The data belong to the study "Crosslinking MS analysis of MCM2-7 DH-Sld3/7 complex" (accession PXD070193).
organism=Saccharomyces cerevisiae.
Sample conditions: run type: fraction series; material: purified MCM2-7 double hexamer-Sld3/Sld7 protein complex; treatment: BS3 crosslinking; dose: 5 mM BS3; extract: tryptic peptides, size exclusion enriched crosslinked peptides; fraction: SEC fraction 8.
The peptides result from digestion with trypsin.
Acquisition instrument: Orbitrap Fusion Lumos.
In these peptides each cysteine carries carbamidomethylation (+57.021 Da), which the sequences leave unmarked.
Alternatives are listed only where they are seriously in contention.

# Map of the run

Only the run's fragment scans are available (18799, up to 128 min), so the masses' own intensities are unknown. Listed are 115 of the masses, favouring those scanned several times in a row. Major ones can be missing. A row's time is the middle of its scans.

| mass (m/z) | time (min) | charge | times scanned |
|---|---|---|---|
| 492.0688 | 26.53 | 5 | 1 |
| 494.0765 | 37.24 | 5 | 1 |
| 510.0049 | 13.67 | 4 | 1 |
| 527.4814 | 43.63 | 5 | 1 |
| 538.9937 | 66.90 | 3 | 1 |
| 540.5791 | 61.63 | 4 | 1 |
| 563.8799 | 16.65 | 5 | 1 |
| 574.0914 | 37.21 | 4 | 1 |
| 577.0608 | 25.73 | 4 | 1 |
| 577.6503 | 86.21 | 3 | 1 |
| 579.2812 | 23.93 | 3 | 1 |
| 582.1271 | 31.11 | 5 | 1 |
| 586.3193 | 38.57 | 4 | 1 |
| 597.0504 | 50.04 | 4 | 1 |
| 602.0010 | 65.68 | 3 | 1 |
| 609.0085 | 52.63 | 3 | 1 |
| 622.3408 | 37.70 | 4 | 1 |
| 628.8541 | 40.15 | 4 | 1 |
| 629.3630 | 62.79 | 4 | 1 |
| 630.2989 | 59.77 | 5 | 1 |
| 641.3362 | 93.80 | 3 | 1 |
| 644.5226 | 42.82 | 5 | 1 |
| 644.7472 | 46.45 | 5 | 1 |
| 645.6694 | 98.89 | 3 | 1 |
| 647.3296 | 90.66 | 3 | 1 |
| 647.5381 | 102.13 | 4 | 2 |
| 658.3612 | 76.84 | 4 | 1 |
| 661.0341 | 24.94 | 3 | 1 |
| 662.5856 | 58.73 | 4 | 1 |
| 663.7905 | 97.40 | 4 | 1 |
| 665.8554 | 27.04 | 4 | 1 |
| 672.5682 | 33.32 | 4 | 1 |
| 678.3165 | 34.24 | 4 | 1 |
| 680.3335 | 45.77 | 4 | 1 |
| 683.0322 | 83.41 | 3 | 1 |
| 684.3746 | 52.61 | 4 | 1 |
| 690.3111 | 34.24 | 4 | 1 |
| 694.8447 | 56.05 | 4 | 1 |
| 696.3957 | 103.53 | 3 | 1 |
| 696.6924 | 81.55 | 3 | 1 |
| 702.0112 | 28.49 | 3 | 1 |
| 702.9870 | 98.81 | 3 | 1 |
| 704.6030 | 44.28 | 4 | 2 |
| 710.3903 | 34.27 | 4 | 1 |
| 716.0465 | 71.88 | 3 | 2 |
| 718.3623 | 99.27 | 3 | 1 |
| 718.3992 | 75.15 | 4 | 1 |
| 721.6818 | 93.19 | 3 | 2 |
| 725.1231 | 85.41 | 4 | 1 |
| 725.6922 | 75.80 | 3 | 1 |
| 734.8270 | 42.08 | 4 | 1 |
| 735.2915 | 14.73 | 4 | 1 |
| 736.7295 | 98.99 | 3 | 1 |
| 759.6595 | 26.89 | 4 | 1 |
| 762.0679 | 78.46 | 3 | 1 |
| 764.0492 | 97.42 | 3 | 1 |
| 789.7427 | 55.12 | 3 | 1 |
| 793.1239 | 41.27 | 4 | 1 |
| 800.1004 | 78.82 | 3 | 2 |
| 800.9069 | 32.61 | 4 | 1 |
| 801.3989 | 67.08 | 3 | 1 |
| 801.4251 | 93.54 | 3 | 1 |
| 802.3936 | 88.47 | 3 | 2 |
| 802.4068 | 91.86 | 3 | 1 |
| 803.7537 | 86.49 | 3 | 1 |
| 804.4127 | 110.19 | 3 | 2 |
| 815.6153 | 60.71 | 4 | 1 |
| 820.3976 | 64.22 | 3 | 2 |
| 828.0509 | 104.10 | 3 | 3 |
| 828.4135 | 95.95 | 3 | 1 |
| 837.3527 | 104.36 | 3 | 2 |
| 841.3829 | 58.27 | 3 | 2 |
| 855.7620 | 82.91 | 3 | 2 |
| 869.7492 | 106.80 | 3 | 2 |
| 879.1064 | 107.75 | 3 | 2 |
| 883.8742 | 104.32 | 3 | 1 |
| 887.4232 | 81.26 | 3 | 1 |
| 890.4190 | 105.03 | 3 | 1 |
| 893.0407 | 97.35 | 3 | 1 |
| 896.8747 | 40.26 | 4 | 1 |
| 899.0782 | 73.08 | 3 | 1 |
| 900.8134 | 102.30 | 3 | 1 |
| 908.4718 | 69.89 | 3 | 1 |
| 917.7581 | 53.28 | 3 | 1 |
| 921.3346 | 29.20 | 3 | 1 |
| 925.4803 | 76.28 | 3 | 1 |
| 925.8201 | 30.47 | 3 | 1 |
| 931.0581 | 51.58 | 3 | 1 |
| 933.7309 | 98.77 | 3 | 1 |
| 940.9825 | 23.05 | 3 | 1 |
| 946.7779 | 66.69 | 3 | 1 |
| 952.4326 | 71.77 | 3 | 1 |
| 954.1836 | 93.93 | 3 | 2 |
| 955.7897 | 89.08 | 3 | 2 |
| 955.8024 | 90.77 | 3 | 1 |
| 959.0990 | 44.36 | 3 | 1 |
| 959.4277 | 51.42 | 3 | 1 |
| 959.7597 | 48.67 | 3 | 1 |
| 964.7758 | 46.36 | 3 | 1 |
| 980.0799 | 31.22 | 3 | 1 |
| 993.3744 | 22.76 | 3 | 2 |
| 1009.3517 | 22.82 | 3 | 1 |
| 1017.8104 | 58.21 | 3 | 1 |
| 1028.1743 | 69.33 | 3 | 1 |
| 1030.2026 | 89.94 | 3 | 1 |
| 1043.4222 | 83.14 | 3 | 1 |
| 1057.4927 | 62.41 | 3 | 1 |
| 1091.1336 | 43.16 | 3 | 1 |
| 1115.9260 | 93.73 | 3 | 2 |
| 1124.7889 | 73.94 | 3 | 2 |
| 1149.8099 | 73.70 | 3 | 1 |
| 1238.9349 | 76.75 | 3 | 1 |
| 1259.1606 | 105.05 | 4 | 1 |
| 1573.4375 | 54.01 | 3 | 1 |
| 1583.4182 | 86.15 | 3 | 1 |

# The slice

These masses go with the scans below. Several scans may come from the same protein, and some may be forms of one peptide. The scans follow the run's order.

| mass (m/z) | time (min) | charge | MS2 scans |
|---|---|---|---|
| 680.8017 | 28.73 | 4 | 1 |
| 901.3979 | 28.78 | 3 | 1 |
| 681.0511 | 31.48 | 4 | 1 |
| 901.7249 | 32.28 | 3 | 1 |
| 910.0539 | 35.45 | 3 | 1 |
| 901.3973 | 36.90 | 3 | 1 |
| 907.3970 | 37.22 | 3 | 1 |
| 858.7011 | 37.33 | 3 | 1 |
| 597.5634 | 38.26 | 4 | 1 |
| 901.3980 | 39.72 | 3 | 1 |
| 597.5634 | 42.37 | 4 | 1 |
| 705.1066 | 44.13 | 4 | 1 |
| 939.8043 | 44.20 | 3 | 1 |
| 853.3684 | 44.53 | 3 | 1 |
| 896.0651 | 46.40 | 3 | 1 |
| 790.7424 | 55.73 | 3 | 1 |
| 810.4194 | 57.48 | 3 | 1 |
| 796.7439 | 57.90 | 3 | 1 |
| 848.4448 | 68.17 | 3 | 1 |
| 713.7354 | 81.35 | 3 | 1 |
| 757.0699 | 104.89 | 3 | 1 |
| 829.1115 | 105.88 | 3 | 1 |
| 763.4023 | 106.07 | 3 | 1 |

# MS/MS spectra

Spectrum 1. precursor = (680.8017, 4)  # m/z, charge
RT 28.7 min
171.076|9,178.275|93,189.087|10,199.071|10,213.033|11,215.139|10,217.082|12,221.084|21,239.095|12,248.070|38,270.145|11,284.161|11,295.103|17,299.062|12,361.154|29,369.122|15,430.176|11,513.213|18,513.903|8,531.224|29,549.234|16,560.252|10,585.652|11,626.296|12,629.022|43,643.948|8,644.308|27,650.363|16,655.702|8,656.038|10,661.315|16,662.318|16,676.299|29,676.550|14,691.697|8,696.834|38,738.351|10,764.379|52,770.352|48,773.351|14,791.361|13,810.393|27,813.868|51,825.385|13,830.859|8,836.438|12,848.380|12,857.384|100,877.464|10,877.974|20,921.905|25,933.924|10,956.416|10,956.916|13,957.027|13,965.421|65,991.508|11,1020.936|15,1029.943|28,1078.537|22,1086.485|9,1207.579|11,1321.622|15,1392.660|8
Potential peptides:
1) SCLSTIESESSM(ox)ANESNIGDESTKK (high)
Interpreted peaks:
171.076|9 (int(ST-H2O)),178.275|93 (n/a),189.087|10 (int(ST)),199.071|10 (int(ES-H2O)),213.033|11 (n/a),215.139|10 (int(TI)),217.082|12 (int(ES)),221.084|21 (n/a),239.095|12 (n/a),248.070|38 (b2),270.145|11 (n/a),284.161|11 (n/a),295.103|17 (n/a),299.062|12 (n/a),361.154|29 (b3),369.122|15 (n/a),430.176|11 (b4-H2O),513.213|18 (n/a),513.903|8 (y14^3),531.224|29 (b5-H2O),549.234|16 (b5),560.252|10 (n/a),585.652|11 (n/a),626.296|12 (n/a),629.022|43 (n/a),643.948|8 (y18^3),644.308|27 (b6-H2O),650.363|16 (n/a),655.702|8 (n/a),656.038|10 (n/a),661.315|16 (y12^2),662.318|16 (b6),676.299|29 (precursor-H2O^4),676.550|14 (precursor-NH3^4),691.697|8 (n/a),696.834|38 (y13^2),738.351|10 (y14-CH4SO^2),764.379|52 (y7),770.352|48 (y14^2),773.351|14 (b7-H2O),791.361|13 (b7),810.393|27 (n/a),813.868|51 (y15^2),825.385|13 (y16-CH4SO^2),830.859|8 (n/a),836.438|12 (n/a),848.380|12 (y16-H2O^2),857.384|100 (y16^2),877.464|10 (y8),877.974|20 (n/a),921.905|25 (y17^2),933.924|10 (n/a),956.416|10 (y18-H2O^2),956.916|13 (y18-NH3^2),957.027|13 (n/a),965.421|65 (y18^2),991.508|11 (y9),1020.936|15 (y19-H2O^2),1029.943|28 (y19^2),1078.537|22 (y10),1086.485|9 (y20^2),1207.579|11 (y11),1321.622|15 (y12),1392.660|8 (y13)

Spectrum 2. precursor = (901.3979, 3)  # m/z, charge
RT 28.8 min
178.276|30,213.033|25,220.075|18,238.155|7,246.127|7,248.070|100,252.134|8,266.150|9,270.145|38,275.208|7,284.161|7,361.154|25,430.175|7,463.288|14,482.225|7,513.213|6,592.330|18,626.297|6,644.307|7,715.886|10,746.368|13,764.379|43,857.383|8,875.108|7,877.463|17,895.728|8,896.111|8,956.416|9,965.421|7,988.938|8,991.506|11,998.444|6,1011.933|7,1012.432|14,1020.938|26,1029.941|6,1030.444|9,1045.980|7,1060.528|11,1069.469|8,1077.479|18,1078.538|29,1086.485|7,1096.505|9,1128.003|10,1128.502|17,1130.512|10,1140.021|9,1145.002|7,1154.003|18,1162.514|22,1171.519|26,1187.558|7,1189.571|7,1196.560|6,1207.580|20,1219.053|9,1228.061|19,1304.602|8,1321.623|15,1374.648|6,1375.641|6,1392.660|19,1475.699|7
Potential peptides: unknown

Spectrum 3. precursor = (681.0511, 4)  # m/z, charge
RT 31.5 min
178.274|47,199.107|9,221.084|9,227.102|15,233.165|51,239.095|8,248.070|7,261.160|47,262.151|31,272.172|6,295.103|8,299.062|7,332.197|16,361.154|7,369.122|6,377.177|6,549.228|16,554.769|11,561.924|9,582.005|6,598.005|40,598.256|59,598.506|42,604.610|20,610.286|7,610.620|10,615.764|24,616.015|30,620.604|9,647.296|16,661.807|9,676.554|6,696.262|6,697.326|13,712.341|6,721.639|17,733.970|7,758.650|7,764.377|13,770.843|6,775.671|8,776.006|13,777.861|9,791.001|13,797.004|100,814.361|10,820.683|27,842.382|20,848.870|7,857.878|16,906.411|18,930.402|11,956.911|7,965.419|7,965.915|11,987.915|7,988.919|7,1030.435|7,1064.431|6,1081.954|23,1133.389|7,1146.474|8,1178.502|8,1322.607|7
Compared with scan 1, this peptide measures about 1.00 Da heavier. Recurring here: that scan's b2, b3 and y7. Moved by the same mass, divided by the ion's charge: scan 1's y12 to 1322.607, y12^2 to 661.807, y13^2 to 697.326, y14^2 to 770.843, y15^2 to 814.361.
Potential peptides:
1) SCLSTIESESSM(ox)AN(deam)ESNIGDESTKK (medium)
2) SCLSTIESESSM(ox)ANESN(deam)IGDESTKK (very low)
Same sequence; the site is what is uncertain.
Interpreted peaks, taking the likeliest candidate:
178.274|47 (n/a),199.107|9 (n/a),221.084|9 (n/a),227.102|15 (n/a),233.165|51 (n/a),239.095|8 (n/a),248.070|7 (b2),261.160|47 (n/a),262.151|31 (n/a),272.172|6 (n/a),295.103|8 (n/a),299.062|7 (n/a),332.197|16 (n/a),361.154|7 (b3),369.122|6 (n/a),377.177|6 (n/a),549.228|16 (n/a),554.769|11 (n/a),561.924|9 (n/a),582.005|6 (n/a),598.005|40 (n/a),598.256|59 (n/a),598.506|42 (n/a),604.610|20 (n/a),610.286|7 (n/a),610.620|10 (n/a),615.764|24 (n/a),616.015|30 (n/a),620.604|9 (n/a),647.296|16 (n/a),661.807|9 (y12^2),676.554|6 (n/a),696.262|6 (n/a),697.326|13 (y13^2),712.341|6 (n/a),721.639|17 (n/a),733.970|7 (n/a),758.650|7 (n/a),764.377|13 (y7),770.843|6 (y14^2),775.671|8 (n/a),776.006|13 (n/a),777.861|9 (n/a),791.001|13 (n/a),797.004|100 (n/a),814.361|10 (y15^2),820.683|27 (n/a),842.382|20 (n/a),848.870|7 (y16-H2O^2),857.878|16 (y16^2),906.411|18 (n/a),930.402|11 (n/a),956.911|7 (y18-H2O^2),965.419|7 (n/a),965.915|11 (y18^2),987.915|7 (n/a),988.919|7 (n/a),1030.435|7 (y19^2),1064.431|6 (n/a),1081.954|23 (n/a),1133.389|7 (n/a),1146.474|8 (n/a),1178.502|8 (n/a),1322.607|7 (y12)

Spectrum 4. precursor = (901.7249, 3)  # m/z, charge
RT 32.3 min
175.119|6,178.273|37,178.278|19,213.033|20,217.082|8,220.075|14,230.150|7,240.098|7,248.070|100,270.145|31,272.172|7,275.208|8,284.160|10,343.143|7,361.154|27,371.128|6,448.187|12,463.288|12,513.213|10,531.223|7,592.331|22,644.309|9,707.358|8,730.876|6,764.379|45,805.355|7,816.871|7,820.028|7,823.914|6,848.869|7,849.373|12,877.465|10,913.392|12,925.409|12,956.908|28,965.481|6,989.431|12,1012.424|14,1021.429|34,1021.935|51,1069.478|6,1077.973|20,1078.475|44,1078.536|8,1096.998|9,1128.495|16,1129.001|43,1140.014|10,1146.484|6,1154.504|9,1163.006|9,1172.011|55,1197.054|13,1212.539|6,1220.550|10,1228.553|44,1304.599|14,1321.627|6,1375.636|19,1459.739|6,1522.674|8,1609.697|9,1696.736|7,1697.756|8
Relative to scan 1, the neutral mass is about 17.02 Da lighter. Shared peaks include scan 1's b2, b3, y7, y8 and y10. Moved by the same mass, divided by the ion's charge: scan 1's y12 to 1304.599, y13 to 1375.636, y15^2 to 805.355, y16^2 to 848.869, y17^2 to 913.392.
Potential peptides:
1) SCLSTIESESSM(ox)AN(-nh3)ESNIGDESTKK (medium)
Interpreted peaks:
175.119|6 (n/a),178.273|37 (n/a),178.278|19 (n/a),213.033|20 (n/a),217.082|8 (int(ES)),220.075|14 (a2),230.150|7 (int(TK)),240.098|7 (n/a),248.070|100 (b2),270.145|31 (n/a),272.172|7 (n/a),275.208|8 (y2),284.160|10 (n/a),343.143|7 (b3-H2O),361.154|27 (b3),371.128|6 (n/a),448.187|12 (b4),463.288|12 (y4),513.213|10 (n/a),531.223|7 (b5-H2O),592.331|22 (y5),644.309|9 (b6-H2O),707.358|8 (y6),730.876|6 (n/a),764.379|45 (y7),805.355|7 (y15^2),816.871|7 (y16-CH4SO^2),820.028|7 (n/a),823.914|6 (n/a),848.869|7 (y16^2),849.373|12 (y16^2 13C),877.465|10 (y8),913.392|12 (y17^2),925.409|12 (n/a),956.908|28 (y18^2),965.481|6 (n/a),989.431|12 (b9-H2O),1012.424|14 (y19-H2O^2),1021.429|34 (y19^2),1021.935|51 (y19^2 13C),1069.478|6 (n/a),1077.973|20 (y20^2),1078.475|44 (y20^2 13C),1078.536|8 (y10),1096.998|9 (n/a),1128.495|16 (y21^2),1129.001|43 (n/a),1140.014|10 (y22-CH4SO^2),1146.484|6 (n/a),1154.504|9 (n/a),1163.006|9 (y22-H2O^2),1172.011|55 (y22^2),1197.054|13 (n/a),1212.539|6 (n/a),1220.550|10 (n/a),1228.553|44 (y23^2),1304.599|14 (y12),1321.627|6 (n/a),1375.636|19 (y13),1459.739|6 (n/a),1522.674|8 (y14),1609.697|9 (y15),1696.736|7 (y16),1697.756|8 (n/a)

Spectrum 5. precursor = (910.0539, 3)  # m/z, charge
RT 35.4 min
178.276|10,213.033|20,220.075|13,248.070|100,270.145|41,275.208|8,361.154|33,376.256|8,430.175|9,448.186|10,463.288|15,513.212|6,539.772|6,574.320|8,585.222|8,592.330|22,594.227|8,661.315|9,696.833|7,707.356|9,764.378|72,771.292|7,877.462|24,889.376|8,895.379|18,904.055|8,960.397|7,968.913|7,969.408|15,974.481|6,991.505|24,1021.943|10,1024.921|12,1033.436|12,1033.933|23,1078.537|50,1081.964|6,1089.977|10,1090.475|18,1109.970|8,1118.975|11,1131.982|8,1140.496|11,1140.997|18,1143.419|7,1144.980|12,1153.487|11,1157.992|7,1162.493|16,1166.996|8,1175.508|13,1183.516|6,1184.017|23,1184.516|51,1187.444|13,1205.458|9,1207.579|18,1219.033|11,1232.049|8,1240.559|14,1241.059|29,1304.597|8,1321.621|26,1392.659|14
Against scan 1, the neutral mass is about 7.96 Da heavier. Shared peaks include that scan's y8, y9, y10, y11, y12, y12^2, y13 and y13^2. Shifted by that mass, divided by the ion's charge: scan 1's y20^2 to 1090.475.
Potential peptides:
1) SCLSTIESESSMANESNIGDESTKK and an aluminium ion in place of three protons (+23.958 Da), position not fixed by the fragments (fairly high)
Interpreted peaks:
178.276|10 (n/a),213.033|20 (n/a),220.075|13 (a2),248.070|100 (b2),270.145|41 (n/a),275.208|8 (y2),361.154|33 (b3),376.256|8 (y3),430.175|9 (b4-H2O),448.186|10 (b4),463.288|15 (y4),513.212|6 (n/a),539.772|6 (y10^2),574.320|8 (y5-H2O),585.222|8 (n/a),592.330|22 (y5),594.227|8 (n/a),661.315|9 (y12^2),696.833|7 (y13^2),707.356|9 (y6),764.378|72 (y7),771.292|7 (n/a),877.462|24 (y8),889.376|8 (n/a),895.379|18 (n/a),904.055|8 (precursor-H2O^3),960.397|7 (n/a),968.913|7 (n/a),969.408|15 (n/a),974.481|6 (y9-NH3),991.505|24 (y9),1021.943|10 (n/a),1024.921|12 (y19-H2O^2),1033.436|12 (n/a),1033.933|23 (n/a),1078.537|50 (y10),1081.964|6 (n/a),1089.977|10 (n/a),1090.475|18 (y20^2),1109.970|8 (n/a),1118.975|11 (n/a),1131.982|8 (y21-H2O^2),1140.496|11 (n/a),1140.997|18 (y21^2),1143.419|7 (n/a),1144.980|12 (n/a),1153.487|11 (n/a),1157.992|7 (n/a),1162.493|16 (n/a),1166.996|8 (n/a),1175.508|13 (y22-H2O^2),1183.516|6 (n/a),1184.017|23 (n/a),1184.516|51 (y22^2),1187.444|13 (b11-H2O),1205.458|9 (b11),1207.579|18 (y11),1219.033|11 (n/a),1232.049|8 (y23-H2O^2),1240.559|14 (n/a),1241.059|29 (n/a),1304.597|8 (y12-NH3),1321.621|26 (y12),1392.659|14 (y13)

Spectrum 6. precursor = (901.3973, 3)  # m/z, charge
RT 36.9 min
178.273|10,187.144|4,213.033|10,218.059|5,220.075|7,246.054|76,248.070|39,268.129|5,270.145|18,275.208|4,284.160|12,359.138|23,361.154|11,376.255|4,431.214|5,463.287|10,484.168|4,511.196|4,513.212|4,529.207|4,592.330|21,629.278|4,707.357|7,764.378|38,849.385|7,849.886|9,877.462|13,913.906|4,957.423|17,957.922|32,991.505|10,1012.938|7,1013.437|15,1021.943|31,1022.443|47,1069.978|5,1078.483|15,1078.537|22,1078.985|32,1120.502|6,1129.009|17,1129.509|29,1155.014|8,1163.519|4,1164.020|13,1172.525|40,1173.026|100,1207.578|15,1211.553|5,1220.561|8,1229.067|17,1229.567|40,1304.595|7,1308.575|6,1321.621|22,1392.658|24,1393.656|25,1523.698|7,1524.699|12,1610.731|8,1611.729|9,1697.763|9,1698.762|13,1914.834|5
Against scan 1, the neutral mass is about 18.01 Da lighter. The peaks in common include that scan's b3, y7, y8, y9, y10, y11, y12 and y13.
Potential peptides:
1) SCLST(-h2o)IESESSM(ox)ANESNIGDESTKK (low)
2) SCLS(-h2o)TIESESSM(ox)ANESNIGDESTKK (very low)
Same sequence; the site is what is uncertain.
Interpreted peaks, taking the likeliest candidate:
178.273|10 (n/a),187.144|4 (n/a),213.033|10 (n/a),218.059|5 (n/a),220.075|7 (a2),246.054|76 (n/a),248.070|39 (b2),268.129|5 (n/a),270.145|18 (n/a),275.208|4 (y2),284.160|12 (int(LST(-h2o))),359.138|23 (n/a),361.154|11 (b3),376.255|4 (y3),431.214|5 (n/a),463.287|10 (y4),484.168|4 (n/a),511.196|4 (n/a),513.212|4 (b5-H2O),529.207|4 (n/a),592.330|21 (y5),629.278|4 (n/a),707.357|7 (y6),764.378|38 (y7),849.385|7 (n/a),849.886|9 (n/a),877.462|13 (y8),913.906|4 (n/a),957.423|17 (n/a),957.922|32 (n/a),991.505|10 (y9),1012.938|7 (n/a),1013.437|15 (n/a),1021.943|31 (n/a),1022.443|47 (n/a),1069.978|5 (n/a),1078.483|15 (n/a),1078.537|22 (y10),1078.985|32 (n/a),1120.502|6 (n/a),1129.009|17 (n/a),1129.509|29 (n/a),1155.014|8 (n/a),1163.519|4 (n/a),1164.020|13 (n/a),1172.525|40 (n/a),1173.026|100 (n/a),1207.578|15 (y11),1211.553|5 (n/a),1220.561|8 (n/a),1229.067|17 (n/a),1229.567|40 (n/a),1304.595|7 (y12-NH3),1308.575|6 (n/a),1321.621|22 (y12),1392.658|24 (y13),1393.656|25 (y13 13C),1523.698|7 (n/a),1524.699|12 (n/a),1610.731|8 (n/a),1611.729|9 (n/a),1697.763|9 (n/a),1698.762|13 (n/a),1914.834|5 (n/a)

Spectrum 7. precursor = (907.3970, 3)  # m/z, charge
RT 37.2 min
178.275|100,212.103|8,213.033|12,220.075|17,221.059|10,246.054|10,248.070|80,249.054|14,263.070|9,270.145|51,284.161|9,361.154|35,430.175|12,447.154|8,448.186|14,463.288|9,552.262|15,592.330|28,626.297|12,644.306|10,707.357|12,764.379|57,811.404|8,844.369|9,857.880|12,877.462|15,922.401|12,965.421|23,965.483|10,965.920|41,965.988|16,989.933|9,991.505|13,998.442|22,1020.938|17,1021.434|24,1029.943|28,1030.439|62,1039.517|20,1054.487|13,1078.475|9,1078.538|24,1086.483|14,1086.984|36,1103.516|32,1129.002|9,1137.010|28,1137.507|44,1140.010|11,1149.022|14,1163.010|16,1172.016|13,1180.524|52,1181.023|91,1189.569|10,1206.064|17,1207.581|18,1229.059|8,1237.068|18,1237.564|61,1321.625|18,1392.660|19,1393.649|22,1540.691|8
The same neutral mass as scan 1, at another charge, but 8 min later. Shared peaks include scan 1's y9, y10, y11, y12, y13, y18^2, y19^2 and y20^2.
Potential peptides:
1) SCLSTIESESSM(ox)ANESNIGDESTKK (high)
Interpreted peaks:
178.275|100 (n/a),212.103|8 (n/a),213.033|12 (n/a),220.075|17 (a2),221.059|10 (n/a),246.054|10 (n/a),248.070|80 (b2),249.054|14 (n/a),263.070|9 (n/a),270.145|51 (n/a),284.161|9 (n/a),361.154|35 (b3),430.175|12 (b4-H2O),447.154|8 (n/a),448.186|14 (b4),463.288|9 (y4),552.262|15 (n/a),592.330|28 (y5),626.297|12 (n/a),644.306|10 (b6-H2O),707.357|12 (y6),764.379|57 (y7),811.404|8 (n/a),844.369|9 (n/a),857.880|12 (n/a),877.462|15 (y8),922.401|12 (n/a),965.421|23 (y18^2),965.483|10 (n/a),965.920|41 (y18^2 13C),965.988|16 (n/a),989.933|9 (n/a),991.505|13 (y9),998.442|22 (n/a),1020.938|17 (y19-H2O^2),1021.434|24 (y19-NH3^2),1029.943|28 (y19^2),1030.439|62 (y19^2 13C),1039.517|20 (n/a),1054.487|13 (y20-CH4SO^2),1078.475|9 (n/a),1078.538|24 (y10),1086.483|14 (y20^2),1086.984|36 (n/a),1103.516|32 (n/a),1129.002|9 (n/a),1137.010|28 (y21^2),1137.507|44 (y21^2 13C),1140.010|11 (n/a),1149.022|14 (n/a),1163.010|16 (n/a),1172.016|13 (y22-NH3^2),1180.524|52 (y22^2),1181.023|91 (y22^2 13C),1189.569|10 (y11-H2O),1206.064|17 (n/a),1207.581|18 (y11),1229.059|8 (n/a),1237.068|18 (y23^2),1237.564|61 (n/a),1321.625|18 (y12),1392.660|19 (y13),1393.649|22 (n/a),1540.691|8 (n/a)

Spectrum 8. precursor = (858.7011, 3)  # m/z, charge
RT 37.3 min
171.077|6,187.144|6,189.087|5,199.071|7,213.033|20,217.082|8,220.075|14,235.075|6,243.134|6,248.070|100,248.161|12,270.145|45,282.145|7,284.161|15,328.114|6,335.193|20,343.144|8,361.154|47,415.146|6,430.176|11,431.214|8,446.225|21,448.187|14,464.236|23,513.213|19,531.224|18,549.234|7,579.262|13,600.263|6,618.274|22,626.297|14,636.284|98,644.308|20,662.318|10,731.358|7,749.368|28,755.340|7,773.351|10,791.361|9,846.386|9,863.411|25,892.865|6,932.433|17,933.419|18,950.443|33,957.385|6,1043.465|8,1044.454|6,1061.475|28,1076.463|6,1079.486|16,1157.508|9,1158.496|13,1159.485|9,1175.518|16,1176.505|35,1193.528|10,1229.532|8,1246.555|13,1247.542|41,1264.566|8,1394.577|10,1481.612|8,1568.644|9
Potential peptides: no peptide assigned

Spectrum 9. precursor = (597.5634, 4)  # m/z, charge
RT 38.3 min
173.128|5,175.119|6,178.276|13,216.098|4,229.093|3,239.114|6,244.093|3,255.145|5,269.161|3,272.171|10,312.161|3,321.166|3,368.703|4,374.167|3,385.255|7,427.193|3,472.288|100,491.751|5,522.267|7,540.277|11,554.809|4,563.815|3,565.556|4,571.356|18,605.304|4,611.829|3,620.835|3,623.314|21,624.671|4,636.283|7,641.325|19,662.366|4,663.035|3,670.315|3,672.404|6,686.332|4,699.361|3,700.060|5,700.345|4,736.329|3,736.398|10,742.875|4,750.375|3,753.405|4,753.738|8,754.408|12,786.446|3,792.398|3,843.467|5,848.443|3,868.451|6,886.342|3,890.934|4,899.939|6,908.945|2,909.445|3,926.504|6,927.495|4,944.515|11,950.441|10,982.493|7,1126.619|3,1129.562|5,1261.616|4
Potential peptides:
1) HTTSITINNFNSITGNTVSLPR (high)
Interpreted peaks:
173.128|5 (n/a),175.119|6 (y1),178.276|13 (n/a),216.098|4 (int(NT)),229.093|3 (int(NN)),239.114|6 (b2),244.093|3 (n/a),255.145|5 (y2-NH3),269.161|3 (n/a),272.171|10 (y2),312.161|3 (n/a),321.166|3 (b6^2),368.703|4 (b7-H2O^2),374.167|3 (int(TGNT)),385.255|7 (y3),427.193|3 (b4),472.288|100 (y4),491.751|5 (b9^2),522.267|7 (b5-H2O),540.277|11 (b5),554.809|4 (n/a),563.815|3 (y11-H2O^2),565.556|4 (n/a),571.356|18 (y5),605.304|4 (n/a),611.829|3 (n/a),620.835|3 (y12-H2O^2),623.314|21 (b6-H2O),624.671|4 (n/a),636.283|7 (n/a),641.325|19 (b6),662.366|4 (n/a),663.035|3 (n/a),670.315|3 (n/a),672.404|6 (y6),686.332|4 (n/a),699.361|3 (n/a),700.060|5 (n/a),700.345|4 (n/a),736.329|3 (n/a),736.398|10 (b7-H2O),742.875|4 (n/a),750.375|3 (n/a),753.405|4 (n/a),753.738|8 (n/a),754.408|12 (b7),786.446|3 (y7),792.398|3 (b15-H2O^2),843.467|5 (y8),848.443|3 (n/a),868.451|6 (b8),886.342|3 (n/a),890.934|4 (n/a),899.939|6 (b17-H2O^2),908.945|2 (b17^2),909.445|3 (b17^2 13C),926.504|6 (y9-H2O),927.495|4 (y9-NH3),944.515|11 (y9),950.441|10 (n/a),982.493|7 (b9),1126.619|3 (y11-H2O),1129.562|5 (b10),1261.616|4 (n/a)

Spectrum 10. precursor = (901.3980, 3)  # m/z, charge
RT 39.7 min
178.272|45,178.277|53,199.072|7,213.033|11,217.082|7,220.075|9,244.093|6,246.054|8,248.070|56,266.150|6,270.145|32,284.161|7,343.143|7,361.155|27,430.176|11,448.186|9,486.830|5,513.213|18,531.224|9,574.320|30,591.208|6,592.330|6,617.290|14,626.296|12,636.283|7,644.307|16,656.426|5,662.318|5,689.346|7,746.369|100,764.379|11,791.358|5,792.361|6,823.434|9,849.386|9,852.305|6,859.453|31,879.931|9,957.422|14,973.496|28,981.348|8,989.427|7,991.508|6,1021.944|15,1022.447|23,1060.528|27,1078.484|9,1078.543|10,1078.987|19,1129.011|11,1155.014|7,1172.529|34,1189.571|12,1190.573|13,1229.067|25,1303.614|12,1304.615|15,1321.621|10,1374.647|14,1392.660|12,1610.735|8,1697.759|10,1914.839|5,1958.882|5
Potential peptides: not identified

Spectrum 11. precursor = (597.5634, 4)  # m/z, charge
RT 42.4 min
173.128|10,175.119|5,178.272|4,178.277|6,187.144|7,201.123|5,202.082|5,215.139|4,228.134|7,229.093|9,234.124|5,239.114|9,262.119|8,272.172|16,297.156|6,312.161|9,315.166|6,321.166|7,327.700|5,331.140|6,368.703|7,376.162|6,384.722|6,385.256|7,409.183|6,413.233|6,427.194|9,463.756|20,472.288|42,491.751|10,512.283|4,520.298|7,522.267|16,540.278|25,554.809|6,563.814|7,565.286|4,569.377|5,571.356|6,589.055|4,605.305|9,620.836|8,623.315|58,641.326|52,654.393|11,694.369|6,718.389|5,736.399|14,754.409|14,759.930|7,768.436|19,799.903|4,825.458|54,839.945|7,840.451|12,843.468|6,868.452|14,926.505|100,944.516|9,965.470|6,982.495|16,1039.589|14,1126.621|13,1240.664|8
Same precursor as scan 9, but 4 min later. The peaks in common include that scan's b9^2, y1, y2, y3, y4, y5, y8 and y9.
Potential peptides:
1) HTTSITINNFNSITGNTVSLPR (high)
Interpreted peaks:
173.128|10 (int(SI-CO)),175.119|5 (y1),178.272|4 (n/a),178.277|6 (n/a),187.144|7 (int(IT-CO)),201.123|5 (int(SI)),202.082|5 (int(NS)),215.139|4 (int(IT)),228.134|7 (y4-NH3^2),229.093|9 (int(NN)),234.124|5 (int(NF-CO)),239.114|9 (b2),262.119|8 (int(NF)),272.172|16 (y2),297.156|6 (int(NSI-H2O)),312.161|9 (n/a),315.166|6 (int(NSI)),321.166|7 (b6^2),327.700|5 (y6-H2O^2),331.140|6 (n/a),368.703|7 (b7-H2O^2),376.162|6 (int(NNF)),384.722|6 (y7-H2O^2),385.256|7 (y3),409.183|6 (b4-H2O),413.233|6 (y8-H2O^2),427.194|9 (b4),463.756|20 (y9-H2O^2),472.288|42 (y4),491.751|10 (b9^2),512.283|4 (a5),520.298|7 (y10-H2O^2),522.267|16 (b5-H2O),540.278|25 (b5),554.809|6 (n/a),563.814|7 (y11-H2O^2),565.286|4 (b10^2),569.377|5 (n/a),571.356|6 (y5),589.055|4 (n/a),605.305|9 (n/a),620.836|8 (y12-H2O^2),623.315|58 (b6-H2O),641.326|52 (b6),654.393|11 (y6-H2O),694.369|6 (y13-H2O^2),718.389|5 (n/a),736.399|14 (b7-H2O),754.409|14 (b7),759.930|7 (n/a),768.436|19 (y7-H2O),799.903|4 (n/a),825.458|54 (y8-H2O),839.945|7 (n/a),840.451|12 (n/a),843.468|6 (y8),868.452|14 (b8),926.505|100 (y9-H2O),944.516|9 (y9),965.470|6 (b9-NH3),982.495|16 (b9),1039.589|14 (y10-H2O),1126.621|13 (y11-H2O),1240.664|8 (y12-H2O)

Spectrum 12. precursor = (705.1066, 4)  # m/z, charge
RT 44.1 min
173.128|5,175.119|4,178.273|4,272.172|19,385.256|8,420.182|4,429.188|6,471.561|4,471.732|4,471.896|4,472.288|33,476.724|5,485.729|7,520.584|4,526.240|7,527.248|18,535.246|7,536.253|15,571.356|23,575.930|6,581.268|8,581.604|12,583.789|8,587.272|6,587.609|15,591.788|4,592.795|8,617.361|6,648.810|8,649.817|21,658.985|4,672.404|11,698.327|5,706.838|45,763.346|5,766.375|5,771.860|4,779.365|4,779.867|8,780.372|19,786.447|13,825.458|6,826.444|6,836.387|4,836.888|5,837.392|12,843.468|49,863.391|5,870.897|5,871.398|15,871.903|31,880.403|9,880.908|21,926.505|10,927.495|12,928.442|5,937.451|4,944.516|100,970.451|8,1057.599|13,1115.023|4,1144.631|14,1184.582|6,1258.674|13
Against scan 9, the neutral mass is about 430.17 Da heavier. Recurring here: that scan's y2, y3, y4, y5, y6, y7, y8 and y9. Shifted by that mass, divided by the ion's charge: that scan's b5 to 970.451 (b8 here), b6^2 to 536.253 (b9^2 here), b7 to 1184.582 (b10 here), b9^2 to 706.838 (b12^2 here).
Potential peptides:
1) NCRHTTSITINNFNSITGNTVSLPR (high)
Interpreted peaks:
173.128|5 (n/a),175.119|4 (y1),178.273|4 (n/a),272.172|19 (y2),385.256|8 (y3),420.182|4 (b7-H2O^2),429.188|6 (b7^2),471.561|4 (b12^3),471.732|4 (n/a),471.896|4 (b12^3 13C),472.288|33 (y4),476.724|5 (b8-H2O^2),485.729|7 (b8^2),520.584|4 (b13^3),526.240|7 (n/a),527.248|18 (b9-H2O^2),535.246|7 (n/a),536.253|15 (b9^2),571.356|23 (y5),575.930|6 (n/a),581.268|8 (n/a),581.604|12 (n/a),583.789|8 (b10-H2O^2),587.272|6 (n/a),587.609|15 (b15^3),591.788|4 (n/a),592.795|8 (b10^2),617.361|6 (n/a),648.810|8 (n/a),649.817|21 (b11^2),658.985|4 (b17^3),672.404|11 (y6),698.327|5 (b12-NH3^2),706.838|45 (b12^2),763.346|5 (n/a),766.375|5 (n/a),771.860|4 (b13-NH3^2),779.365|4 (n/a),779.867|8 (n/a),780.372|19 (b13^2),786.447|13 (y7),825.458|6 (y8-H2O),826.444|6 (y8-NH3),836.387|4 (n/a),836.888|5 (n/a),837.392|12 (b14^2),843.468|49 (y8),863.391|5 (n/a),870.897|5 (n/a),871.398|15 (n/a),871.903|31 (b15-H2O^2),880.403|9 (n/a),880.908|21 (b15^2),926.505|10 (y9-H2O),927.495|12 (y9-NH3),928.442|5 (b16-H2O^2),937.451|4 (b16^2),944.516|100 (y9),970.451|8 (b8),1057.599|13 (y10),1115.023|4 (b20-H2O^2),1144.631|14 (y11),1184.582|6 (b10),1258.674|13 (y12)

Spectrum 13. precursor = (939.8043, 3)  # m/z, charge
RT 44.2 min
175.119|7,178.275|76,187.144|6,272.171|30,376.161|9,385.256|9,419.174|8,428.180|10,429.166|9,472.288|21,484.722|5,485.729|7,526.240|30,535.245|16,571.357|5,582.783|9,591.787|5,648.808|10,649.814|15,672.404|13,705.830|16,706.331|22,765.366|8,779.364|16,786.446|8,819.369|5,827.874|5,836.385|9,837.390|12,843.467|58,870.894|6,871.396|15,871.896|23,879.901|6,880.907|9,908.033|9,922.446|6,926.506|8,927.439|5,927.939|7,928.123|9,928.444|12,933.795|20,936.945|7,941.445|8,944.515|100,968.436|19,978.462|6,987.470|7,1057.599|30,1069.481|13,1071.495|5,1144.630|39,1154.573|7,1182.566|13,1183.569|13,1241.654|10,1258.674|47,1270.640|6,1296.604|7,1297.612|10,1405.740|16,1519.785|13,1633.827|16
The same neutral mass as scan 12, at another charge and at about the same time. Recurring here: scan 12's y5, y6, y7, y8, y9, y10, y11 and y12.
Potential peptides:
1) NCRHTTSITINNFNSITGNTVSLPR (high)
Interpreted peaks:
175.119|7 (y1),178.275|76 (n/a),187.144|6 (n/a),272.171|30 (y2),376.161|9 (int(NNF)),385.256|9 (y3),419.174|8 (n/a),428.180|10 (n/a),429.166|9 (n/a),472.288|21 (y4),484.722|5 (n/a),485.729|7 (b8^2),526.240|30 (n/a),535.245|16 (n/a),571.357|5 (y5),582.783|9 (n/a),591.787|5 (n/a),648.808|10 (n/a),649.814|15 (b11^2),672.404|13 (y6),705.830|16 (n/a),706.331|22 (n/a),765.366|8 (n/a),779.364|16 (n/a),786.446|8 (y7),819.369|5 (n/a),827.874|5 (n/a),836.385|9 (n/a),837.390|12 (b14^2),843.467|58 (y8),870.894|6 (n/a),871.396|15 (n/a),871.896|23 (b15-H2O^2),879.901|6 (n/a),880.907|9 (b15^2),908.033|9 (n/a),922.446|6 (n/a),926.506|8 (y9-H2O),927.439|5 (n/a),927.939|7 (n/a),928.123|9 (n/a),928.444|12 (b16-H2O^2),933.795|20 (precursor-H2O^3),936.945|7 (n/a),941.445|8 (n/a),944.515|100 (y9),968.436|19 (n/a),978.462|6 (n/a),987.470|7 (n/a),1057.599|30 (y10),1069.481|13 (n/a),1071.495|5 (b9),1144.630|39 (y11),1154.573|7 (n/a),1182.566|13 (n/a),1183.569|13 (n/a),1241.654|10 (y12-NH3),1258.674|47 (y12),1270.640|6 (n/a),1296.604|7 (n/a),1297.612|10 (n/a),1405.740|16 (y13),1519.785|13 (y14),1633.827|16 (y15)

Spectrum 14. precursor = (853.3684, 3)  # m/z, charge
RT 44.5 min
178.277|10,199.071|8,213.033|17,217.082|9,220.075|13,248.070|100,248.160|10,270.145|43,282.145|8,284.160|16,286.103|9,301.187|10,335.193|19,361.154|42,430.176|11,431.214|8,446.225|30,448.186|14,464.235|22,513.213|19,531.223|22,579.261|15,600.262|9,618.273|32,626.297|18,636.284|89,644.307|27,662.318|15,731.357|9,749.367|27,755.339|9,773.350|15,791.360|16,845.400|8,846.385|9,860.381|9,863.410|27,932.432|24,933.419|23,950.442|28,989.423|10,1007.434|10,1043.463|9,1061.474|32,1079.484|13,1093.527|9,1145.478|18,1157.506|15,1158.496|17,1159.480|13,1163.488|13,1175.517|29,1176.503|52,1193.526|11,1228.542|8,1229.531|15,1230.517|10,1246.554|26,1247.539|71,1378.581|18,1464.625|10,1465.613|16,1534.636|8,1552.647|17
Potential peptides: no peptide assigned

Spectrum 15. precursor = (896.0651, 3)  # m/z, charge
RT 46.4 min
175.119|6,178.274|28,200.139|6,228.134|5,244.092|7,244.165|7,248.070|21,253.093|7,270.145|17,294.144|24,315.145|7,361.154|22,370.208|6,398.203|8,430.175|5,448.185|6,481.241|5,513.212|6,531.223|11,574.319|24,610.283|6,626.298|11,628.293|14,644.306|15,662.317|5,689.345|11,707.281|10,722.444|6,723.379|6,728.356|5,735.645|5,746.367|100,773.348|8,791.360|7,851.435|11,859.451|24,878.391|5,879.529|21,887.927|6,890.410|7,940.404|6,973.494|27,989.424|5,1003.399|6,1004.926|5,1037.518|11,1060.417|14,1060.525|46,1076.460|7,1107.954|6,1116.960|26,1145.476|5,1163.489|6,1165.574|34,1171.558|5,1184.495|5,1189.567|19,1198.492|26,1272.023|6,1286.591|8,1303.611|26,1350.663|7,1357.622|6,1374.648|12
Potential peptides: unidentified

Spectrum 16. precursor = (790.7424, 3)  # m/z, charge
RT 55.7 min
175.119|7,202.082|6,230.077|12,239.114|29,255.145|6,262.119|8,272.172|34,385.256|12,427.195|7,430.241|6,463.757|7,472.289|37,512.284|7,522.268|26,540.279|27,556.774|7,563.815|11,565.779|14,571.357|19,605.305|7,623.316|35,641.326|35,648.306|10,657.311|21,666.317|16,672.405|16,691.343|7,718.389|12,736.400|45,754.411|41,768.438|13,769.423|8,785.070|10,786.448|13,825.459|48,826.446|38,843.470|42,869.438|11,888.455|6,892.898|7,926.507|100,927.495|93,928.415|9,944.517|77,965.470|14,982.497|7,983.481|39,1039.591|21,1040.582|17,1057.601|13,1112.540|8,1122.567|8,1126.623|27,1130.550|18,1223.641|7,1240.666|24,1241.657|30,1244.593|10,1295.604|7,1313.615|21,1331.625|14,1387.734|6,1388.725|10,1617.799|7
Potential peptides:
1) HTTSITINNFN(-nh3)SITGNTVSLPR (very low)
2) HTTSITIN(-nh3)NFNSITGNTVSLPR (very low)
3) HTTSITINN(-nh3)FNSITGNTVSLPR (very low)
Same sequence; the site is what is uncertain.
Interpreted peaks, taking the likeliest candidate:
175.119|7 (y1),202.082|6 (n/a),230.077|12 (n/a),239.114|29 (b2),255.145|6 (y2-NH3),262.119|8 (int(NF)),272.172|34 (y2),385.256|12 (y3),427.195|7 (b4),430.241|6 (n/a),463.757|7 (y9-H2O^2),472.289|37 (y4),512.284|7 (a5),522.268|26 (b5-H2O),540.279|27 (b5),556.774|7 (b10-NH3^2),563.815|11 (y11-H2O^2),565.779|14 (n/a),571.357|19 (y5),605.305|7 (n/a),623.316|35 (b6-H2O),641.326|35 (b6),648.306|10 (b12-H2O^2),657.311|21 (b12^2),666.317|16 (n/a),672.405|16 (y6),691.343|7 (n/a),718.389|12 (n/a),736.400|45 (b7-H2O),754.411|41 (b7),768.438|13 (y7-H2O),769.423|8 (y7-NH3),785.070|10 (precursor-NH3^3),786.448|13 (y7),825.459|48 (y8-H2O),826.446|38 (y8-NH3),843.470|42 (y8),869.438|11 (n/a),888.455|6 (n/a),892.898|7 (n/a),926.507|100 (y9-H2O),927.495|93 (y9-NH3),928.415|9 (n/a),944.517|77 (y9),965.470|14 (b9-NH3),982.497|7 (b9),983.481|39 (n/a),1039.591|21 (y10-H2O),1040.582|17 (y10-NH3),1057.601|13 (y10),1112.540|8 (b10-NH3),1122.567|8 (n/a),1126.623|27 (y11-H2O),1130.550|18 (n/a),1223.641|7 (y12-H2O),1240.666|24 (n/a),1241.657|30 (y12),1244.593|10 (n/a),1295.604|7 (b12-H2O),1313.615|21 (b12),1331.625|14 (n/a),1387.734|6 (n/a),1388.725|10 (y13),1617.799|7 (n/a)

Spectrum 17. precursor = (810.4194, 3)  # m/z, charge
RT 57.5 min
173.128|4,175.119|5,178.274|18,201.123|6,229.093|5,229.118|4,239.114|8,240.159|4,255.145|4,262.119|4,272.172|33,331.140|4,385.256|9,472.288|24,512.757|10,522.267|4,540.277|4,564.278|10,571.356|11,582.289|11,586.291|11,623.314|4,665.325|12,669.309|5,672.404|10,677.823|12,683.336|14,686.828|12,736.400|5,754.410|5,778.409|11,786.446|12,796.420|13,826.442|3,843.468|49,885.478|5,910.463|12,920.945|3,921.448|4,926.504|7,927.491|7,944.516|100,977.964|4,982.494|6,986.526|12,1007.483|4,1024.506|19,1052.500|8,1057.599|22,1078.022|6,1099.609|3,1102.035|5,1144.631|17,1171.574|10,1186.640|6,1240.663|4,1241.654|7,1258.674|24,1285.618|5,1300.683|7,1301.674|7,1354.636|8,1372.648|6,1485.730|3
Potential peptides: no confident match

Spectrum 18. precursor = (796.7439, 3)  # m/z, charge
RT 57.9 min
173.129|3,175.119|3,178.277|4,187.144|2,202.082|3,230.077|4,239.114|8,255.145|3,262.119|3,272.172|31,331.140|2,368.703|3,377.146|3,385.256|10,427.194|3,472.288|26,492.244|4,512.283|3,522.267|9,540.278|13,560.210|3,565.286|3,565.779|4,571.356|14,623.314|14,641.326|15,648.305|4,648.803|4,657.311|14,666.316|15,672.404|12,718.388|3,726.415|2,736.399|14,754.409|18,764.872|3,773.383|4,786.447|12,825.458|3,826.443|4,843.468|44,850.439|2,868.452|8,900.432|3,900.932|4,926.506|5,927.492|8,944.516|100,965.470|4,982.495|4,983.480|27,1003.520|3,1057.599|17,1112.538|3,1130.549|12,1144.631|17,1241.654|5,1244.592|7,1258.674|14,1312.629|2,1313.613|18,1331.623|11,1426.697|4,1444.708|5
Relative to scan 9, this peptide measures about 0.99 Da heavier. Recurring here: that scan's y2, y3, y4, y5, y6, y7, y8 and y9. Shifted by that mass, divided by the ion's charge: scan 9's b9 to 983.480, b9^2 to 492.244, b10 to 1130.549.
Potential peptides:
1) HTTSITINN(deam)FNSITGNTVSLPR (high)
Interpreted peaks:
173.129|3 (n/a),175.119|3 (y1),178.277|4 (n/a),187.144|2 (n/a),202.082|3 (int(NS)),230.077|4 (int(NN(deam))),239.114|8 (b2),255.145|3 (y2-NH3),262.119|3 (int(FN)),272.172|31 (y2),331.140|2 (n/a),368.703|3 (b7-H2O^2),377.146|3 (int(NN(deam)F)),385.256|10 (y3),427.194|3 (b4),472.288|26 (y4),492.244|4 (b9^2),512.283|3 (a5),522.267|9 (b5-H2O),540.278|13 (b5),560.210|3 (n/a),565.286|3 (n/a),565.779|4 (b10^2),571.356|14 (y5),623.314|14 (b6-H2O),641.326|15 (b6),648.305|4 (n/a),648.803|4 (n/a),657.311|14 (b12-H2O^2),666.316|15 (b12^2),672.404|12 (y6),718.388|3 (n/a),726.415|2 (a7),736.399|14 (b7-H2O),754.409|18 (b7),764.872|3 (b14-NH3^2),773.383|4 (b14^2),786.447|12 (y7),825.458|3 (y8-H2O),826.443|4 (y8-NH3),843.468|44 (y8),850.439|2 (b8-H2O),868.452|8 (b8),900.432|3 (b17-H2O^2),900.932|4 (b17-NH3^2),926.506|5 (y9-H2O),927.492|8 (y9-NH3),944.516|100 (y9),965.470|4 (b9-H2O),982.495|4 (n/a),983.480|27 (b9),1003.520|3 (n/a),1057.599|17 (y10),1112.538|3 (b10-H2O),1130.549|12 (b10),1144.631|17 (y11),1241.654|5 (y12-NH3),1244.592|7 (b11),1258.674|14 (y12),1312.629|2 (n/a),1313.613|18 (b12-H2O),1331.623|11 (b12),1426.697|4 (b13-H2O),1444.708|5 (b13)

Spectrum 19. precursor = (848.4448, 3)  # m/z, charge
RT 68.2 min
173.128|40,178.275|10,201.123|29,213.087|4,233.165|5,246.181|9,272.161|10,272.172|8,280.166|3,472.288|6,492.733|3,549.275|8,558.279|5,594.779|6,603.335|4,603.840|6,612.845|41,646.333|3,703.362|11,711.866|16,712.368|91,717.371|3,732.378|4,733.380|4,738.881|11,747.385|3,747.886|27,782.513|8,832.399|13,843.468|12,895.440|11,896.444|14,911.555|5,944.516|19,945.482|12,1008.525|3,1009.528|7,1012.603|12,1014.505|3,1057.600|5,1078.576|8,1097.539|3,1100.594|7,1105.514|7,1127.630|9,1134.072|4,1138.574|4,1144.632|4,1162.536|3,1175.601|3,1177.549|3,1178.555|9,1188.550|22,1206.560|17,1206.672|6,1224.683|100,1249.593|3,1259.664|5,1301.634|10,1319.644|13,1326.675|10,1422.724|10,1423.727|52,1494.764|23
Compared with scan 9, the neutral mass is about 156.09 Da heavier. Recurring here: scan 9's y2, y4, y8 and y9.
Potential peptides:
1) RHTTSITINNFNSITGNTVSLPR (fairly high)
Interpreted peaks:
173.128|40 (n/a),178.275|10 (n/a),201.123|29 (n/a),213.087|4 (n/a),233.165|5 (n/a),246.181|9 (n/a),272.161|10 (n/a),272.172|8 (y2),280.166|3 (n/a),472.288|6 (y4),492.733|3 (n/a),549.275|8 (n/a),558.279|5 (n/a),594.779|6 (n/a),603.335|4 (n/a),603.840|6 (n/a),612.845|41 (n/a),646.333|3 (n/a),703.362|11 (n/a),711.866|16 (n/a),712.368|91 (n/a),717.371|3 (n/a),732.378|4 (n/a),733.380|4 (n/a),738.881|11 (n/a),747.385|3 (n/a),747.886|27 (n/a),782.513|8 (n/a),832.399|13 (n/a),843.468|12 (y8),895.440|11 (n/a),896.444|14 (n/a),911.555|5 (n/a),944.516|19 (y9),945.482|12 (n/a),1008.525|3 (n/a),1009.528|7 (n/a),1012.603|12 (n/a),1014.505|3 (n/a),1057.600|5 (y10),1078.576|8 (n/a),1097.539|3 (n/a),1100.594|7 (n/a),1105.514|7 (n/a),1127.630|9 (n/a),1134.072|4 (n/a),1138.574|4 (n/a),1144.632|4 (y11),1162.536|3 (n/a),1175.601|3 (n/a),1177.549|3 (n/a),1178.555|9 (n/a),1188.550|22 (n/a),1206.560|17 (n/a),1206.672|6 (n/a),1224.683|100 (n/a),1249.593|3 (n/a),1259.664|5 (n/a),1301.634|10 (n/a),1319.644|13 (n/a),1326.675|10 (n/a),1422.724|10 (n/a),1423.727|52 (n/a),1494.764|23 (n/a)

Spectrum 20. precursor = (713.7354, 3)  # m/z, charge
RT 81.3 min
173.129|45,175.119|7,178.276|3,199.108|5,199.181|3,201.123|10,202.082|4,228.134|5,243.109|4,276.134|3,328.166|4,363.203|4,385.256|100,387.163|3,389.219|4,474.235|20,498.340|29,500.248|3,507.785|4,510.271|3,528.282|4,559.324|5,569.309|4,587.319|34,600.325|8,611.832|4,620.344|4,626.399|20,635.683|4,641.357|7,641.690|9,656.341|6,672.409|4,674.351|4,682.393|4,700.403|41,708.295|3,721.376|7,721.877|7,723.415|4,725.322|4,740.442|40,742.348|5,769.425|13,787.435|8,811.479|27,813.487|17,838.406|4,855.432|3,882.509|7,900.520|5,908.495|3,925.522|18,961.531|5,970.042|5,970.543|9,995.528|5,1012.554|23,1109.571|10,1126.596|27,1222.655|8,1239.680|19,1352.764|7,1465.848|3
Potential peptides:
1) SLPTFQLILNSNANQIPLR (high)
Interpreted peaks:
173.129|45 (a2),175.119|7 (y1),178.276|3 (n/a),199.108|5 (int(PT)),199.181|3 (n/a),201.123|10 (b2),202.082|4 (int(NS)),228.134|5 (int(LN)),243.109|4 (int(NQ)),276.134|3 (int(FQ)),328.166|4 (n/a),363.203|4 (n/a),385.256|100 (y3),387.163|3 (int(NSNA)),389.219|4 (int(FQL)),474.235|20 (int(PTFQ)),498.340|29 (y4),500.248|3 (n/a),507.785|4 (n/a),510.271|3 (n/a),528.282|4 (b5-H2O),559.324|5 (n/a),569.309|4 (n/a),587.319|34 (int(PTFQL)),600.325|8 (n/a),611.832|4 (y11-NH3^2),620.344|4 (y11^2),626.399|20 (y5),635.683|4 (n/a),641.357|7 (n/a),641.690|9 (n/a),656.341|6 (b6-H2O),672.409|4 (n/a),674.351|4 (b6),682.393|4 (n/a),700.403|41 (int(PTFQLI)),708.295|3 (n/a),721.376|7 (n/a),721.877|7 (n/a),723.415|4 (y6-NH3),725.322|4 (n/a),740.442|40 (y6),742.348|5 (n/a),769.425|13 (b7-H2O),787.435|8 (b7),811.479|27 (y7),813.487|17 (n/a),838.406|4 (n/a),855.432|3 (n/a),882.509|7 (b8-H2O),900.520|5 (b8),908.495|3 (y8-NH3),925.522|18 (y8),961.531|5 (y17-NH3^2),970.042|5 (y17^2),970.543|9 (y17^2 13C),995.528|5 (y9-NH3),1012.554|23 (y9),1109.571|10 (y10-NH3),1126.596|27 (y10),1222.655|8 (y11-NH3),1239.680|19 (y11),1352.764|7 (y12),1465.848|3 (y13)

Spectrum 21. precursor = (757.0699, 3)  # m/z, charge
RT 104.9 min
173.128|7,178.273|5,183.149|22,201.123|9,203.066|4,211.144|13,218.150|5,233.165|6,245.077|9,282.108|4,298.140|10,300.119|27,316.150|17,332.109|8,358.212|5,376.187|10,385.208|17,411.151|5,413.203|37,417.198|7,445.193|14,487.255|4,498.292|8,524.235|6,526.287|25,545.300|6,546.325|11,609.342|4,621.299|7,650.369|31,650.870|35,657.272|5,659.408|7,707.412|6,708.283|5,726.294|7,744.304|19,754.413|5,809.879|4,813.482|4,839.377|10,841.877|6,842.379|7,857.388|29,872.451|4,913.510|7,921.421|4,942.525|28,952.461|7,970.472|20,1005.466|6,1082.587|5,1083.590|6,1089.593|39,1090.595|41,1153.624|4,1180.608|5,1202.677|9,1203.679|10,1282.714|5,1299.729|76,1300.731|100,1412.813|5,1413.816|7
Potential peptides:
1) LSDEPSDIIPLFET(-h2o)AITQVAK (medium)
2) LSDEPSDIIPLFE(-h2o)TAITQVAK (very low)
Same sequence; the site is what is uncertain.
Interpreted peaks, taking the likeliest candidate:
173.128|7 (a2),178.273|5 (n/a),183.149|22 (int(IP-CO)),201.123|9 (b2),203.066|4 (int(SD)),211.144|13 (int(IP)),218.150|5 (y2),233.165|6 (n/a),245.077|9 (int(DE)),282.108|4 (int(PSD-H2O)),298.140|10 (b3-H2O),300.119|27 (int(PSD)),316.150|17 (b3),332.109|8 (int(SDE)),358.212|5 (int(PLF)),376.187|10 (n/a),385.208|17 (n/a),411.151|5 (n/a),413.203|37 (int(PSDI)),417.198|7 (a4),445.193|14 (b4),487.255|4 (int(PLFE)),498.292|8 (n/a),524.235|6 (b5-H2O),526.287|25 (int(PSDII)),545.300|6 (y10^2),546.325|11 (y5),609.342|4 (n/a),621.299|7 (n/a),650.369|31 (y12^2),650.870|35 (y12^2 13C),657.272|5 (n/a),659.408|7 (y6),707.412|6 (n/a),708.283|5 (n/a),726.294|7 (b7-H2O),744.304|19 (b7),754.413|5 (n/a),809.879|4 (n/a),813.482|4 (y8),839.377|10 (b8-H2O),841.877|6 (n/a),842.379|7 (n/a),857.388|29 (b8),872.451|4 (n/a),913.510|7 (n/a),921.421|4 (n/a),942.525|28 (y9),952.461|7 (b9-H2O),970.472|20 (b9),1005.466|6 (n/a),1082.587|5 (n/a),1083.590|6 (n/a),1089.593|39 (y10),1090.595|41 (y10 13C),1153.624|4 (n/a),1180.608|5 (b11),1202.677|9 (y11),1203.679|10 (y11 13C),1282.714|5 (y12-NH3),1299.729|76 (y12),1300.731|100 (y12 13C),1412.813|5 (y13),1413.816|7 (y13 13C)

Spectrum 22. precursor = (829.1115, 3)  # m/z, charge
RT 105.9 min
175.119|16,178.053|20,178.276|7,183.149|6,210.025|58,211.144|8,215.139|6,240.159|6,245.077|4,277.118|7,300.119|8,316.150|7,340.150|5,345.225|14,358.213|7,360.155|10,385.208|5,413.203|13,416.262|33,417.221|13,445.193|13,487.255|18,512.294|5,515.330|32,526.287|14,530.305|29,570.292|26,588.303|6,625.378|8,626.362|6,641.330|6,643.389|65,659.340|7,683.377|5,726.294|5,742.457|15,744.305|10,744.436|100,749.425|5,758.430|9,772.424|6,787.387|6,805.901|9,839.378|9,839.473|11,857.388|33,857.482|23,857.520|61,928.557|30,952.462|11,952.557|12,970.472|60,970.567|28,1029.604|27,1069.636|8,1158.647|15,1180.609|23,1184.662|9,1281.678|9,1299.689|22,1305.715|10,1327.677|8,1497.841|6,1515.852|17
Potential peptides:
1) LSDEPSDIIPLFETAITQVAK(ac)R (fairly high)
Interpreted peaks:
175.119|16 (y1),178.053|20 (n/a),178.276|7 (n/a),183.149|6 (int(IP-CO)),210.025|58 (n/a),211.144|8 (int(IP)),215.139|6 (int(IT)),240.159|6 (n/a),245.077|4 (int(DE)),277.118|7 (int(FE)),300.119|8 (int(PSD)),316.150|7 (b3),340.150|5 (n/a),345.225|14 (y2),358.213|7 (int(PLF)),360.155|10 (n/a),385.208|5 (n/a),413.203|13 (int(PSDI)),416.262|33 (y3),417.221|13 (n/a),445.193|13 (b4),487.255|18 (int(PLFE)),512.294|5 (n/a),515.330|32 (y4),526.287|14 (int(PSDII)),530.305|29 (n/a),570.292|26 (n/a),588.303|6 (int(PLFET)),625.378|8 (n/a),626.362|6 (y5-NH3),641.330|6 (n/a),643.389|65 (y5),659.340|7 (int(PLFETA)),683.377|5 (n/a),726.294|5 (b7-H2O),742.457|15 (n/a),744.305|10 (b7),744.436|100 (y6),749.425|5 (y13-H2O^2),758.430|9 (y13^2),772.424|6 (n/a),787.387|6 (n/a),805.901|9 (n/a),839.378|9 (b8-H2O),839.473|11 (n/a),857.388|33 (b8),857.482|23 (n/a),857.520|61 (y7),928.557|30 (y8),952.462|11 (b9-H2O),952.557|12 (n/a),970.472|60 (b9),970.567|28 (n/a),1029.604|27 (y9),1069.636|8 (n/a),1158.647|15 (y10),1180.609|23 (b11),1184.662|9 (n/a),1281.678|9 (n/a),1299.689|22 (a12),1305.715|10 (y11),1327.677|8 (b12),1497.841|6 (y13-H2O),1515.852|17 (y13)

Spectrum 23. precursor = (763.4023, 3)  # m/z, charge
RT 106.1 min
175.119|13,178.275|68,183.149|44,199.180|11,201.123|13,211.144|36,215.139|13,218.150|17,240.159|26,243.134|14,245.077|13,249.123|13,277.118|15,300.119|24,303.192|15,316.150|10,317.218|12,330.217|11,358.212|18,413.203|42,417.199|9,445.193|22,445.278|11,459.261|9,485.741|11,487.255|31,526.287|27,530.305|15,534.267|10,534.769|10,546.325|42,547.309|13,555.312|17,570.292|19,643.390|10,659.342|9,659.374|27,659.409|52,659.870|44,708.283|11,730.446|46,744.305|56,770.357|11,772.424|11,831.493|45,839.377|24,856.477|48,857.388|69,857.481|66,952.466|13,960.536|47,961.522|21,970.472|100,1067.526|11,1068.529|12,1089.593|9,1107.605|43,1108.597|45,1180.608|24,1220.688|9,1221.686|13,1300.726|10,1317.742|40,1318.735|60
Potential peptides:
1) LSDEPSDIIPLFETAITQVAK as its M+1 isotope (fairly high)
Interpreted peaks:
175.119|13 (n/a),178.275|68 (n/a),183.149|44 (int(IP-CO)),199.180|11 (n/a),201.123|13 (b2),211.144|36 (int(IP)),215.139|13 (int(IT)),218.150|17 (y2),240.159|26 (n/a),243.134|14 (n/a),245.077|13 (int(DE)),249.123|13 (int(FE-CO)),277.118|15 (int(FE)),300.119|24 (int(PSD)),303.192|15 (n/a),316.150|10 (b3),317.218|12 (y3),330.217|11 (n/a),358.212|18 (int(PLF)),413.203|42 (int(PSDI)),417.199|9 (a4),445.193|22 (b4),445.278|11 (y4),459.261|9 (n/a),485.741|11 (n/a),487.255|31 (int(PLFE)),526.287|27 (int(PSDII)),530.305|15 (n/a),534.267|10 (n/a),534.769|10 (n/a),546.325|42 (y5),547.309|13 (n/a),555.312|17 (n/a),570.292|19 (n/a),643.390|10 (n/a),659.342|9 (int(PLFETA)),659.374|27 (y12^2),659.409|52 (y6),659.870|44 (y12^2 13C),708.283|11 (n/a),730.446|46 (y7),744.305|56 (b7),770.357|11 (n/a),772.424|11 (n/a),831.493|45 (y8),839.377|24 (b8-H2O),856.477|48 (n/a),857.388|69 (b8),857.481|66 (n/a),952.466|13 (b9-H2O),960.536|47 (y9),961.522|21 (n/a),970.472|100 (b9),1067.526|11 (b10),1068.529|12 (b10 13C),1089.593|9 (y10-H2O),1107.605|43 (y10),1108.597|45 (n/a),1180.608|24 (b11),1220.688|9 (y11),1221.686|13 (y11 13C),1300.726|10 (y12-NH3),1317.742|40 (y12),1318.735|60 (y12 13C)

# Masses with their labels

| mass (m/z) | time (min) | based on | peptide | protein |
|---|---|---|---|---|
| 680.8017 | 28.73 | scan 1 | SCLSTIESESSM(ox)ANESNIGDESTKK | MCM5 |
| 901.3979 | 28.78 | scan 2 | unlabelled | - |
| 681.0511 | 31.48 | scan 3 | SCLSTIESESSM(ox)AN(deam)ESNIGDESTKK (site uncertain) | MCM5 |
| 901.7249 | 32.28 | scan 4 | SCLSTIESESSM(ox)AN(-nh3)ESNIGDESTKK (uncertain) | MCM5, if the peptide is right |
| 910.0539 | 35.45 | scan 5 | SCLSTIESESSMANESNIGDESTKK plus an aluminium ion in place of three protons (+23.958 Da), site not determined | MCM5 |
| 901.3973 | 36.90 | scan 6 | SCLST(-h2o)IESESSM(ox)ANESNIGDESTKK (site uncertain) | MCM5 |
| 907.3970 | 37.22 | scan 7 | SCLSTIESESSM(ox)ANESNIGDESTKK | MCM5 |
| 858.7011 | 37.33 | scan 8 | unlabelled | - |
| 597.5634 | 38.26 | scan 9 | HTTSITINNFNSITGNTVSLPR | MCM5 |
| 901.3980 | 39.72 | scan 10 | unlabelled | - |
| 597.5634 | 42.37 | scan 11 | HTTSITINNFNSITGNTVSLPR | MCM5 |
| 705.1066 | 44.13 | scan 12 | NCRHTTSITINNFNSITGNTVSLPR | MCM5 |
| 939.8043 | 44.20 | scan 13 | NCRHTTSITINNFNSITGNTVSLPR | MCM5 |
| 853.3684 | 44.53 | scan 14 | unlabelled | - |
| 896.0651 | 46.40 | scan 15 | unlabelled | - |
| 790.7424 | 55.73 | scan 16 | HTTSITINNFN(-nh3)SITGNTVSLPR (only a guess) | MCM5, if the peptide is right |
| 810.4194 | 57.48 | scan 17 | unlabelled | - |
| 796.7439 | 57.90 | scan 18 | HTTSITINN(deam)FNSITGNTVSLPR | MCM5 |
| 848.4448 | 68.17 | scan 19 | RHTTSITINNFNSITGNTVSLPR | MCM5 |
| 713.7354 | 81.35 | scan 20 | SLPTFQLILNSNANQIPLR | MCM5 |
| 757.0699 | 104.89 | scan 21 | LSDEPSDIIPLFET(-h2o)AITQVAK (site uncertain) | MCM5 |
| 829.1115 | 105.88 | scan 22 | LSDEPSDIIPLFETAITQVAK(ac)R | MCM5 |
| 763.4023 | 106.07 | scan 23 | LSDEPSDIIPLFETAITQVAK as its M+1 isotope | MCM5 |

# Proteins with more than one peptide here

- Scans 1, 3, 5, 6, 7, 9, 11, 12, 13, 18, 19, 20, 21, 22 and 23: 7 peptides of Minichromosome maintenance protein 5 (MCM5, P29496). These scans cover residues 79-100, 131-149 and 185-234 of its 775 residues. Scans 4 and 16 may belong here too.